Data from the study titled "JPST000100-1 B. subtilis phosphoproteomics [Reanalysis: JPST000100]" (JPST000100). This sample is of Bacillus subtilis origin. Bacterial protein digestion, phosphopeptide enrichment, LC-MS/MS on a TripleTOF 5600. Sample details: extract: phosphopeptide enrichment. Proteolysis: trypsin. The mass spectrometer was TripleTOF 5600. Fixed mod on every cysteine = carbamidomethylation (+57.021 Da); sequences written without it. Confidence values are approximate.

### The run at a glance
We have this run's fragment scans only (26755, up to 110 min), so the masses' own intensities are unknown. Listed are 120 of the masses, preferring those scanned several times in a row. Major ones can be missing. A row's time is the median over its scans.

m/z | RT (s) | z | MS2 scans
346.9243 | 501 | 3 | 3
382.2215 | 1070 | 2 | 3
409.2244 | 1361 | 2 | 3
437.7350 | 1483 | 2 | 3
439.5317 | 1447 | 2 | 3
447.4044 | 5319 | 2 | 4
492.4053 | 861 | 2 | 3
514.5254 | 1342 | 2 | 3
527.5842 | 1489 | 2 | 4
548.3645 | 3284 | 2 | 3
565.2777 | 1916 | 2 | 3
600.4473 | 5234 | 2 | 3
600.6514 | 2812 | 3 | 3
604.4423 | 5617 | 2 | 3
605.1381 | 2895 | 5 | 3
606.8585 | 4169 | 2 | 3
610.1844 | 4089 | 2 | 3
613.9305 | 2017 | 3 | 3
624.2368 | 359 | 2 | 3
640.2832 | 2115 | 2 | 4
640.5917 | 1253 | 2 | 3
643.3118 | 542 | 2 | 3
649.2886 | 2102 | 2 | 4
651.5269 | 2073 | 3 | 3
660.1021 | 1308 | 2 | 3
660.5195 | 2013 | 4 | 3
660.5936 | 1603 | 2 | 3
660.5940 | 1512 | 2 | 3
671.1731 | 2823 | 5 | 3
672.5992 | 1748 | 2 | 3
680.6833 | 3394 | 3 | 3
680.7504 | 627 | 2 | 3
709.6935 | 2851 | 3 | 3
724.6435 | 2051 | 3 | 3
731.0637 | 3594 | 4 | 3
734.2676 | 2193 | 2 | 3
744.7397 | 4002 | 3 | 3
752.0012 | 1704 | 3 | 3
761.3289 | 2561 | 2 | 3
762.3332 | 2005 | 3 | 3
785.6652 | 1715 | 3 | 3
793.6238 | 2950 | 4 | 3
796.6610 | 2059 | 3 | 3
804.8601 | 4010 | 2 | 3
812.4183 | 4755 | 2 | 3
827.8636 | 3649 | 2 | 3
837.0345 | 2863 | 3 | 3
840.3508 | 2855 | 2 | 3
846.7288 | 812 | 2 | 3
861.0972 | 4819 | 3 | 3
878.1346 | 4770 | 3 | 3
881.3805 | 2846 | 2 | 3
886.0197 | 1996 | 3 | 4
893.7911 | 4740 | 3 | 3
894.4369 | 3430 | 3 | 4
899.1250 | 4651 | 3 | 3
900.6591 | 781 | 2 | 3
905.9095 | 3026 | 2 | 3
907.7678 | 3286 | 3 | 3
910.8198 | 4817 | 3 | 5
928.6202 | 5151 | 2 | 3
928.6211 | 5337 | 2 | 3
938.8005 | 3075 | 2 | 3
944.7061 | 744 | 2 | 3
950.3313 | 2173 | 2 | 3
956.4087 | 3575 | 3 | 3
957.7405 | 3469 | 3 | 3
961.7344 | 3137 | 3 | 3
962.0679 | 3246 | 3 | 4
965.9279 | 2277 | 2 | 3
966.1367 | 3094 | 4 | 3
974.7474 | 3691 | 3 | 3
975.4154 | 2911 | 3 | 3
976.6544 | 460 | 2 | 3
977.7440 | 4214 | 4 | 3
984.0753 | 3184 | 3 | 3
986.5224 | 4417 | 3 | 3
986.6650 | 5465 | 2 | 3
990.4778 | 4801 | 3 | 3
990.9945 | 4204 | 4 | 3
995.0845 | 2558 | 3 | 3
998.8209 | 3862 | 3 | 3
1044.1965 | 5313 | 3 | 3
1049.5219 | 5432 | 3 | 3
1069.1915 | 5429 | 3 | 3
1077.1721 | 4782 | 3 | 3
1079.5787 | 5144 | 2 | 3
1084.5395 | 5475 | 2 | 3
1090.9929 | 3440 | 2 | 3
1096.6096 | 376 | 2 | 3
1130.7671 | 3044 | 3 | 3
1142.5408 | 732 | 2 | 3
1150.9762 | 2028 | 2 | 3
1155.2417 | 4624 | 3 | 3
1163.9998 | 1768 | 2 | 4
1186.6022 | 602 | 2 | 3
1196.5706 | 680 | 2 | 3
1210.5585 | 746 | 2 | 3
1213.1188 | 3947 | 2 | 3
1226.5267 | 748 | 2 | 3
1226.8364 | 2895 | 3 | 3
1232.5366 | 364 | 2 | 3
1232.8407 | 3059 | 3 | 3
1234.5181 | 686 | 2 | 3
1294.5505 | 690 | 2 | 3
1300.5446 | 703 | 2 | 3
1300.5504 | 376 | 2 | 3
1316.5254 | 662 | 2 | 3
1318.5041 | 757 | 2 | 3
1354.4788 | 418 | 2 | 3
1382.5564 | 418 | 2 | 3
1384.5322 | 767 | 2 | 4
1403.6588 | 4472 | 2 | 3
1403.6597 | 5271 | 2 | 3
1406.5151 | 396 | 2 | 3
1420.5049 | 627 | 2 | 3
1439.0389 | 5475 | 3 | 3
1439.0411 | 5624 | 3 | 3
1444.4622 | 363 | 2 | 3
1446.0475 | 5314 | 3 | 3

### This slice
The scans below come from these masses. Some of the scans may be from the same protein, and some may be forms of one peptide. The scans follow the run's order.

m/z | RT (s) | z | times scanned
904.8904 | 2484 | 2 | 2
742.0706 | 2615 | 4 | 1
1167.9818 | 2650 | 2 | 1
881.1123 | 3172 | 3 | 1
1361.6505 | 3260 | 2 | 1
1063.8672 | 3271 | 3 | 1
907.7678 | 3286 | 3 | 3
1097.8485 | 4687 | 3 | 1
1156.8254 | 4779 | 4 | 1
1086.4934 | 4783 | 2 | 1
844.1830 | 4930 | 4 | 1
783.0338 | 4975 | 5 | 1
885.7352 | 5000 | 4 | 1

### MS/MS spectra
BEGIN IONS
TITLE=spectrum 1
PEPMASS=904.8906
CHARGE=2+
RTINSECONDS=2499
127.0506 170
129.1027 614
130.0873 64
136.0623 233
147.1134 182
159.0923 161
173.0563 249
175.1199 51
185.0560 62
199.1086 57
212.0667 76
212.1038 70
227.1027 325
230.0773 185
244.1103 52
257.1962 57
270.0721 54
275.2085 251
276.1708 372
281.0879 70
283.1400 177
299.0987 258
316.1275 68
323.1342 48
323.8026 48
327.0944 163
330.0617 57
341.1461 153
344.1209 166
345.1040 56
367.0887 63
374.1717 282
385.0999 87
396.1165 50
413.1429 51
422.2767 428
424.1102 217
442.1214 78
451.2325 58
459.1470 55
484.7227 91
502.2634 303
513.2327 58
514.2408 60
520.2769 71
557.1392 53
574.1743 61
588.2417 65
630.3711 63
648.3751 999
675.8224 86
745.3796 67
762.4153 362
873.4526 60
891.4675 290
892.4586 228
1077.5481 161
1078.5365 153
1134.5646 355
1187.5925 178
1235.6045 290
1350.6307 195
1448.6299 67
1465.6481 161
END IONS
Annotation: {"y1": 147.1134, "y2": 275.2085, "y3": 422.2767, "y5": 648.3751, "y6": 762.4153, "y7": 891.4675, "y8": 1077.5481, "y9": 1134.5646, "y10": 1235.6045, "y11": 1350.6307, "y11++": 675.8224, "y12": 1465.6481, "b2": 173.0563, "b3": 230.0773, "b4": 344.1209, "b5": 459.1470, "b6": 574.1743, "y1-H2O": 129.1027, "y1-NH3": 130.0873, "y2-H2O": 257.1962, "y5-H2O": 630.3711, "y7-H2O": 873.4526, "y12-NH3": 1448.6299, "b3-H2O": 212.0667, "b4-NH3": 327.0944, "b5-NH3": 442.1214, "a4": 316.1275, "int(PE-CO)": 199.1086, "int(NP)": 212.1038, "int(PE)": 227.1027, "int(GW)": 244.1103, "int(FK)": 276.1708, "int(ENP-H2O)": 323.1342, "int(ENP)": 341.1461, "int(NN(deam)D)": 345.1040, "int(PEF)": 374.1717, "int(PEFK)": 502.2634, "imm W": 159.0923}
Rank 1: DGGNN(deam)DTGWENPEFKK
Posterior probability: 90%
Runners-up: DGGN(deam)NDTGWENPEFKK (10%)
The fragments leave the site open.

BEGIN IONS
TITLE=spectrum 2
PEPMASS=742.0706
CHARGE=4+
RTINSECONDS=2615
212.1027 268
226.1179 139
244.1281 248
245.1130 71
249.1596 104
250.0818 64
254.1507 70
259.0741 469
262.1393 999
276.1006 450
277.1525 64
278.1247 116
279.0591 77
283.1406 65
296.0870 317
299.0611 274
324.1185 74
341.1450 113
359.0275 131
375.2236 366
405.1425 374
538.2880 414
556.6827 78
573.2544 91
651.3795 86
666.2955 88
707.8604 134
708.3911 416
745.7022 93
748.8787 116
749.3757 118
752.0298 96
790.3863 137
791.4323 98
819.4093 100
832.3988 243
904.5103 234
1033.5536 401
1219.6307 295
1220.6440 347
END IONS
Annotation: no ion series assigned
Rank 1: no confident match

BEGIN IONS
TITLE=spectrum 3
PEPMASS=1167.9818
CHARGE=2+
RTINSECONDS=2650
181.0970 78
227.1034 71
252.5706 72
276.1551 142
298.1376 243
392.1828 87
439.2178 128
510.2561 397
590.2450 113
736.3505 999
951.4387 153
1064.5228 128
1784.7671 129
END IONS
Annotation: {"y2": 276.1551, "y3": 439.2178, "y4": 510.2561, "y6": 736.3505, "y8": 951.4387, "y9": 1064.5228, "b3": 392.1828, "int(PE)": 227.1034, "int(PEA)": 298.1376, "int(PEAYE)": 590.2450}
Rank 1: LDYCSNCNDELNTPEAYEK
Posterior probability: 90%
Runners-up: none

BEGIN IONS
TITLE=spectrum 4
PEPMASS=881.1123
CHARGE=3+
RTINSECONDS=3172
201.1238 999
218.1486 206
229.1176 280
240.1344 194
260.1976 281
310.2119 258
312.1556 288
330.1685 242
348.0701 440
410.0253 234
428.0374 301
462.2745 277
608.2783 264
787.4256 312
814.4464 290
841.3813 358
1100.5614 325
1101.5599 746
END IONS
Annotation: {"y2": 260.1976, "y8": 787.4256, "y11": 1100.5614, "b2": 229.1176, "b3": 330.1685, "b3-H2O": 312.1556, "a2": 201.1238, "int(PVL)": 310.2119}
Rank 1: DITASPVLSETAPTSAPSEAAAANEIK
Posterior probability: 60%
Runners-up: anything else (40%)

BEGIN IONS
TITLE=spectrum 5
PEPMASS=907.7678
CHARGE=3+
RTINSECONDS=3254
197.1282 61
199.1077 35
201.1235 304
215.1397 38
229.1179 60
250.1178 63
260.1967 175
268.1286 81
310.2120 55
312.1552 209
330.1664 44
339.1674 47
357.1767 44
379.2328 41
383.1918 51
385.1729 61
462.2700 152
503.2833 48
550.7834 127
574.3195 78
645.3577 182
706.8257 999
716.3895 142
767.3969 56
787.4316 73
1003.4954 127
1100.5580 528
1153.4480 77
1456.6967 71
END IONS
Annotation: {"y2": 260.1967, "y4": 503.2833, "y5": 574.3195, "y6": 645.3577, "y7": 716.3895, "y8": 787.4316, "y11": 1100.5580, "y11++": 550.7834, "b2": 229.1179, "b3": 330.1664, "b3-H2O": 312.1552, "b4-H2O": 383.1918, "a2": 201.1235, "int(PV)": 197.1282, "int(PT)": 199.1077, "int(IT)": 215.1397, "int(PVL)": 310.2120, "int(NEI-H2O)": 339.1674, "int(NEI)": 357.1767, "int(APSE)": 385.1729}
Rank 1: DITAS(ph)PVLSETAPTSAPSEAAAANEIK
Posterior probability: 45%
Runners-up: DITASPVLS(ph)ETAPTSAPSEAAAANEIK (15%); DITASPVLSET(ph)APTSAPSEAAAANEIK (10%); DITASPVLSETAPTS(ph)APSEAAAANEIK (10%); anything else (20%)
The fragments leave the site open.

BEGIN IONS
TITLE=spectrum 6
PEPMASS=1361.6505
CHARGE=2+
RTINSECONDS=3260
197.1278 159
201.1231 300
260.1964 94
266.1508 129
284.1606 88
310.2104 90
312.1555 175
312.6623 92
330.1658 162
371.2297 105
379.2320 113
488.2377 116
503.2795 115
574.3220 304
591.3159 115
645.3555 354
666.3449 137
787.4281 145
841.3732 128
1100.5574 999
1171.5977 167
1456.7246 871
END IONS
Annotation: {"y2": 260.1964, "y4": 503.2795, "y5": 574.3220, "y6": 645.3555, "y8": 787.4281, "y11": 1100.5574, "y12": 1171.5977, "y15": 1456.7246, "b3": 330.1658, "y3-H2O": 371.2297, "b3-H2O": 312.1555, "b7-H3PO4": 666.3449, "a2": 201.1231, "int(PV)": 197.1278, "int(PVL)": 310.2104}
Rank 1: DITAS(ph)PVLSETAPTSAPSEAAAANEIK as its M+1 isotope
Posterior probability: 40%
Runners-up: DITASPVLS(ph)ETAPTSAPSEAAAANEIK as its M+1 isotope (25%); DITASPVLSET(ph)APTSAPSEAAAANEIK as its M+1 isotope (25%)
The fragments leave the site open.

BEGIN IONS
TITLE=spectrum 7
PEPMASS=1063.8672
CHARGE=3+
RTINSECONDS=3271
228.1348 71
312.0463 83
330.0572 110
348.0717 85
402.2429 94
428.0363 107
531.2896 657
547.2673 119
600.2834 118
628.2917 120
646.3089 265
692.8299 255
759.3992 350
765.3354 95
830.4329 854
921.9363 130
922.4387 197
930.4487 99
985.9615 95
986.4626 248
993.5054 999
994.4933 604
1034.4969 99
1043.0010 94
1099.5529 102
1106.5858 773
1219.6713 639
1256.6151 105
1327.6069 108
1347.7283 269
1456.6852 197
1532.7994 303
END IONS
Annotation: {"y3": 402.2429, "y4": 531.2896, "y5": 646.3089, "y6": 759.3992, "y7": 830.4329, "y8": 993.5054, "y9": 1106.5858, "y10": 1219.6713, "y11": 1347.7283, "y13": 1532.7994, "b6": 628.2917, "b7": 765.3354, "b10++": 547.2673, "b11": 1256.6151, "b12": 1327.6069, "b13++": 692.8299, "b18++": 921.9363, "b19++": 985.9615, "int(QV)": 228.1348, "b18++ M+1": 922.4387}
Rank 1: FGGTQHHRTAYAGATTGQQLLYALDEQVR
Posterior probability: 99%
Runners-up: none

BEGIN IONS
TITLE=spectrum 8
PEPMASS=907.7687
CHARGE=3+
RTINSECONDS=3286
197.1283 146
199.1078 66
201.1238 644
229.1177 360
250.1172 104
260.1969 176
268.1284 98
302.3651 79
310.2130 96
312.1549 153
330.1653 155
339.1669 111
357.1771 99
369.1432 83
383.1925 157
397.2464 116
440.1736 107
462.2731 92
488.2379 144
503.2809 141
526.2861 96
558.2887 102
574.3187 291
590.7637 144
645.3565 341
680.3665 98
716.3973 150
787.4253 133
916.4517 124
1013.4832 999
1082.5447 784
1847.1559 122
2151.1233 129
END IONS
Annotation: {"y2": 260.1969, "y4": 503.2809, "y5": 574.3187, "y6": 645.3565, "y7": 716.3973, "y8": 787.4253, "y11++": 590.7637, "b2": 229.1177, "b3": 330.1653, "b5": 488.2379, "y11-H3PO4": 1082.5447, "b3-H2O": 312.1549, "b4-H2O": 383.1925, "a2": 201.1238, "int(PV)": 197.1283, "int(PT)": 199.1078, "int(PVL)": 310.2130, "int(NEI-H2O)": 339.1669, "int(NEI)": 357.1771, "int(SPVL)": 397.2464, "int(PVLSE)": 526.2861}
Rank 1: DITASPVLSETAPTSAPS(ph)EAAAANEIK
Posterior probability: 90%
Runners-up: none

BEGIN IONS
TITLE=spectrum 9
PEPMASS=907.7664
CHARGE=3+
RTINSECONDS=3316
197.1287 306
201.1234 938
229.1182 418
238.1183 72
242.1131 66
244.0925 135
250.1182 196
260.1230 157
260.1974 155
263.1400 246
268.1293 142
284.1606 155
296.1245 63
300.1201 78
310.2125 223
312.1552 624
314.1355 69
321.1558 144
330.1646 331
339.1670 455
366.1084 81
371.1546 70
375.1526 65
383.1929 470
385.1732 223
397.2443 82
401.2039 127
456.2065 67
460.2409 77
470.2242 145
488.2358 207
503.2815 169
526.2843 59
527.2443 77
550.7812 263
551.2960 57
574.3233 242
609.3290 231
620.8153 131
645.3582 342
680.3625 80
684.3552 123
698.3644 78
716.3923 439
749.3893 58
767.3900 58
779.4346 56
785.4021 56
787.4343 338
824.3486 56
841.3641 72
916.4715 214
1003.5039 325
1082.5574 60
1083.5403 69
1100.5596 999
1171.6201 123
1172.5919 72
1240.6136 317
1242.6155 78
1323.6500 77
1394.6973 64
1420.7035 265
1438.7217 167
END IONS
Same precursor as scan 8. A modification may sit on another residue here, which would move the fragments between the two sites. Shared peaks include scan 8's b3, b5, y2, y4, y5, y6, y7 and y8.
Annotation: {"y2": 260.1974, "y4": 503.2815, "y5": 574.3233, "y6": 645.3582, "y7": 716.3923, "y8": 787.4343, "y9": 916.4715, "y10": 1003.5039, "y11": 1100.5596, "y11++": 550.7812, "b2": 229.1182, "b3": 330.1646, "b4": 401.2039, "b5": 488.2358, "b7": 684.3552, "y11-H2O": 1082.5574, "y11-NH3": 1083.5403, "y13-H3PO4": 1240.6136, "y13-H3PO4++": 620.8153, "y15-H3PO4": 1438.7217, "b3-H2O": 312.1552, "b4-H2O": 383.1929, "b5-H2O": 470.2242, "b8-H2O": 779.4346, "a2": 201.1234, "a5": 460.2409, "int(PV)": 197.1287, "int(TAS-H2O)": 242.1131, "int(NE)": 244.0925, "int(TAS)": 260.1230, "int(SPV)": 284.1606, "int(PSE-H2O)": 296.1245, "int(PVL)": 310.2125, "int(PSE)": 314.1355, "int(PTS(ph))": 366.1084, "int(APSE)": 385.1732, "int(SPVL)": 397.2443, "int(PSEAA)": 456.2065, "int(PVLSE)": 526.2843, "int(PSEAAA)": 527.2443}
Rank 1: DITASPVLSETAPTS(ph)APSEAAAANEIK
Posterior probability: 65%
Runners-up: DITASPVLSET(ph)APTSAPSEAAAANEIK (15%); DITASPVLSETAPT(ph)SAPSEAAAANEIK (10%); DITASPVLS(ph)ETAPTSAPSEAAAANEIK (5%)
The fragments leave the site open.

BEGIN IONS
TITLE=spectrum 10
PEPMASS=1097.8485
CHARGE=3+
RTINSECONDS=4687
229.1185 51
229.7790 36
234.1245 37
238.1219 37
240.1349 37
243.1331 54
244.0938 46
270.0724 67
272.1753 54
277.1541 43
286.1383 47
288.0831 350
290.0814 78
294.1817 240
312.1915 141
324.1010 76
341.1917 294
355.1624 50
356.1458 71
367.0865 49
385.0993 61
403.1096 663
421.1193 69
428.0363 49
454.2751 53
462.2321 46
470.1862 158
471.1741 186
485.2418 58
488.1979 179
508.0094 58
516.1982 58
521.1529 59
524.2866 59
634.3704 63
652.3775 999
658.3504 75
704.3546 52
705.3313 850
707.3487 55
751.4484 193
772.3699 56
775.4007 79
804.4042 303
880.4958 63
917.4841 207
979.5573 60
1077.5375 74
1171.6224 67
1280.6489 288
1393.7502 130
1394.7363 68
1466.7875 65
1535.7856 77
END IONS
Annotation: {"y3": 341.1917, "y4": 454.2751, "y6": 652.3775, "y7": 751.4484, "y8": 880.4958, "y9": 979.5573, "y12": 1280.6489, "y13": 1393.7502, "y15": 1535.7856, "b3": 288.0831, "b4": 403.1096, "b5": 516.1982, "y6-H2O": 634.3704, "b3-H2O": 270.0724, "b4-H2O": 385.0993, "a5": 488.1979, "int(DI)": 229.1185, "int(IY)": 277.1541, "int(LGD)": 286.1383, "int(CE)": 290.0814, "int(PLT-H2O)": 294.1817, "int(PLT)": 312.1915, "int(YC)": 324.1010, "int(CEM)": 421.1193}
Rank 1: DGDDIYCEMPLTFAQAALGDEVEVPTLHGK
Posterior probability: 90%
Runners-up: none

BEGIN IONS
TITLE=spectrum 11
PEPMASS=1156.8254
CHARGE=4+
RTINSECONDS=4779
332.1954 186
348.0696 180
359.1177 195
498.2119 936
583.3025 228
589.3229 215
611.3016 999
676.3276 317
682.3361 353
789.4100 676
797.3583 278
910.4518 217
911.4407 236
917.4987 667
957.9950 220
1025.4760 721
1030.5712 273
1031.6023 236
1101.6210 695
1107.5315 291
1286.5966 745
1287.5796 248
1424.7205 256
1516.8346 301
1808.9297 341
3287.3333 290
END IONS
Annotation: {"y3": 332.1954, "y6": 676.3276, "y7": 789.4100, "y8": 917.4987, "y9": 1030.5712, "y10": 1101.6210, "y14": 1516.8346, "y16": 1808.9297, "b4": 498.2119, "b5": 611.3016, "b6": 682.3361, "b7": 797.3583, "b8": 910.4518, "b9": 1025.4760, "b11": 1286.5966, "a5": 583.3025}
Rank 1: VCTHIADLDFNKIQIYVGNYDFWYESSQLALKLSQEANK as its M+3 isotope
Posterior probability: 55%
Runners-up: VCTHIADLDFN(deam)KIQIYVGNYDFWYESSQLALKLSQEANK as its M+2 isotope (20%); VCTHIADLDFNKIQIYVGN(deam)YDFWYESSQLALKLSQEANK as its M+2 isotope (10%); anything else (15%)
A deamidated peptide is hard to tell from a heavier isotope of the unmodified one.

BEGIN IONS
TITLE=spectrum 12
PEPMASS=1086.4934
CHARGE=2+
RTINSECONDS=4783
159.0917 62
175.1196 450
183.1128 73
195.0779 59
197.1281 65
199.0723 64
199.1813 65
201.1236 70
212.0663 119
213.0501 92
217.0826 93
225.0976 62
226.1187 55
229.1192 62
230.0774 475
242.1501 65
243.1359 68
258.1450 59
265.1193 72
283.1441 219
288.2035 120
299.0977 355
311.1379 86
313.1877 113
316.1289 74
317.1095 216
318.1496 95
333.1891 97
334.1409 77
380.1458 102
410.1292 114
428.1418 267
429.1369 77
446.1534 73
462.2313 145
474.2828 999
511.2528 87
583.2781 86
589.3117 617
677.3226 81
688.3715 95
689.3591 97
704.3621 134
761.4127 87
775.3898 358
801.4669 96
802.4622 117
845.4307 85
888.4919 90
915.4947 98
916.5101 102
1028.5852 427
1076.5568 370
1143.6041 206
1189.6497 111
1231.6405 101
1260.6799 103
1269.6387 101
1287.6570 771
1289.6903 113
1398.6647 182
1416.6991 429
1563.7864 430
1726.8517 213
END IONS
Annotation: {"y1": 175.1196, "y2": 288.2035, "y3": 474.2828, "y4": 589.3117, "y5": 688.3715, "y6": 801.4669, "y7": 915.4947, "y8": 1028.5852, "y9": 1143.6041, "y11": 1287.6570, "y12": 1416.6991, "y13": 1563.7864, "y14": 1726.8517, "b2": 230.0774, "b3": 317.1095, "b4": 446.1534, "y11-H2O": 1269.6387, "b2-H2O": 212.0663, "b2-NH3": 213.0501, "b3-H2O": 299.0977, "b4-H2O": 428.1418, "int(SE-H2O)": 199.0723, "int(DL-CO)": 201.1236, "int(SE)": 217.0826, "int(DL)": 229.1192, "int(YF-CO)": 283.1441, "int(YF)": 311.1379, "int(FEG-H2O)": 316.1289, "int(FEG)": 334.1409, "int(SEY)": 380.1458, "imm W": 159.0917}
Rank 1: DNSEYFEGSDLNLVDWLR
Posterior probability: 99%
Runners-up: none

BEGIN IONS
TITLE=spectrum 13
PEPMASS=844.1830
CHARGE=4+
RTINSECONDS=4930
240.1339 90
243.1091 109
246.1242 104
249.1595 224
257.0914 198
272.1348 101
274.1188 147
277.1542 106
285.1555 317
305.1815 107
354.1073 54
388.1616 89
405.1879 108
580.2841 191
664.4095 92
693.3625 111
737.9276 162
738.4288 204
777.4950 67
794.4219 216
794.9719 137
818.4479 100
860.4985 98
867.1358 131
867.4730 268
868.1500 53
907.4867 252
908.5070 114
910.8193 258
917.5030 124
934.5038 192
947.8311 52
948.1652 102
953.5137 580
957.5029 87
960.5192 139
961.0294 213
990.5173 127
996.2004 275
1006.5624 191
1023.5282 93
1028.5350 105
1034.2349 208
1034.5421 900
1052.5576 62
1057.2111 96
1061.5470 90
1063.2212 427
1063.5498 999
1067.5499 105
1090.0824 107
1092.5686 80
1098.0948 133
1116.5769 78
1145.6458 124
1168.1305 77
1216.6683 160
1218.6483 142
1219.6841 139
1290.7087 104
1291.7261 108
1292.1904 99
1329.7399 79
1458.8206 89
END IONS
Annotation: {"y5": 580.2841, "y6": 693.3625, "y7": 794.4219, "y8": 907.4867, "y9": 1006.5624, "y13++": 737.9276, "y17++": 960.5192, "y19++": 1098.0948, "y22+++": 867.1358, "y23+++": 910.8193, "y24+++": 934.5038, "y25+++": 953.5137, "y26+++": 996.2004, "y28+++": 1063.2212, "b2": 274.1188, "b3": 388.1616, "y2-NH3": 272.1348, "y10-NH3": 1145.6458, "y11-NH3": 1216.6683, "y12-NH3": 1329.7399, "y16-NH3++": 908.5070, "a2": 246.1242, "y13++ M+1": 738.4288, "y22+++ M+1": 867.4730, "y17++ M+1": 961.0294, "y28+++ M+1": 1063.5498}
Rank 1: WSNQGAMFTRQFSNMLQLARVITLGAYNR
Posterior probability: 99%
Runners-up: none

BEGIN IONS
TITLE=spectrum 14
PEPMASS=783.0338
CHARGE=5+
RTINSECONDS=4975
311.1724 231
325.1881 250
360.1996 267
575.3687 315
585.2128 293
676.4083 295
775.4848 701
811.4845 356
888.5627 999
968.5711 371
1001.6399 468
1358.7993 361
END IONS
Annotation: {"y5": 575.3687, "y6": 676.4083, "y7": 775.4848, "y8": 888.5627, "y9": 1001.6399, "y12": 1358.7993}
Rank 1: EMLPIVDKPTIQYIIEEAVEAGIEDIIIVTGKSKR
Posterior probability: 60%
Runners-up: anything else (40%)

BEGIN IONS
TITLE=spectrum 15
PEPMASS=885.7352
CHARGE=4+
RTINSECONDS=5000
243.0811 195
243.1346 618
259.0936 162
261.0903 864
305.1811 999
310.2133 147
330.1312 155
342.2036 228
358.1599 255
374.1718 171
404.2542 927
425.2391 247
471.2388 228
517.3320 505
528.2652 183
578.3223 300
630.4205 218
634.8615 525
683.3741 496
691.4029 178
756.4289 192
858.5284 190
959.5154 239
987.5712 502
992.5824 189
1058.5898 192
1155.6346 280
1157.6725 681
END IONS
Annotation: {"y3": 305.1811, "y4": 404.2542, "y5": 517.3320, "y6": 630.4205, "y8": 858.5284, "y9": 987.5712, "y11": 1157.6725, "b2": 261.0903, "b3": 374.1718, "b6": 683.3741, "b2-H2O": 243.0811, "int(IE)": 243.1346, "int(EE)": 259.0936, "int(PIV)": 310.2133, "int(EEA)": 330.1312, "int(DII)": 342.2036, "int(IED)": 358.1599, "int(PIVD)": 425.2391}
Rank 1: EMLPIVDKPTIQYIIEEAVEAGIEDIIIVTGK
Posterior probability: 90%
Runners-up: none

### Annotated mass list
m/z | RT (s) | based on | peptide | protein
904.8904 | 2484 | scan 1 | DGGNN(deam)DTGWENPEFKK (site uncertain) | oppA
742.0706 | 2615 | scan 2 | unassigned | -
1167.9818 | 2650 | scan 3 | LDYCSNCNDELNTPEAYEK | zwf
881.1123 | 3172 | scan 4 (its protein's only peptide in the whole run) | DITASPVLSETAPTSAPSEAAAANEIK (uncertain) | manP, if the peptide is right (rests on one peptide)
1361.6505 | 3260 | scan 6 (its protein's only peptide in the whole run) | DITAS(ph)PVLSETAPTSAPSEAAAANEIK as its M+1 isotope (site uncertain) | manP (rests on one peptide)
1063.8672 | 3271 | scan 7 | FGGTQHHRTAYAGATTGQQLLYALDEQVR | sdhA
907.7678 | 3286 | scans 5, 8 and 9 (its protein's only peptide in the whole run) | DITASPVLSETAPTSAPS(ph)EAAAANEIK | manP (rests on one peptide)
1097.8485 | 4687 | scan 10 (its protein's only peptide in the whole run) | DGDDIYCEMPLTFAQAALGDEVEVPTLHGK | dnaJ (rests on one peptide)
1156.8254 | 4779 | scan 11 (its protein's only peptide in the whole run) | VCTHIADLDFNKIQIYVGNYDFWYESSQLALKLSQEANK as its M+3 isotope (uncertain) | ykpA (rests on one peptide)
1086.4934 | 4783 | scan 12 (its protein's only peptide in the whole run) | DNSEYFEGSDLNLVDWLR | ykpA (rests on one peptide)
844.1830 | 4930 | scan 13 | WSNQGAMFTRQFSNMLQLARVITLGAYNR | sdhA
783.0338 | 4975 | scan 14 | EMLPIVDKPTIQYIIEEAVEAGIEDIIIVTGKSKR (uncertain) | gtaB, if the peptide is right
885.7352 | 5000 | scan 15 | EMLPIVDKPTIQYIIEEAVEAGIEDIIIVTGK | gtaB

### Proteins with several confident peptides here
- Scans 7 and 13: 2 peptides of Succinate dehydrogenase flavoprotein subunit (sdhA, P08065). These scans cover residues 116-144 and 497-525 of its 586 residues.
- Scans 11 and 12: 2 peptides of Uncharacterized ABC transporter ATP-binding protein YkpA (ykpA, O31716). These scans cover residues 218-256 and 390-407 of its 540 residues.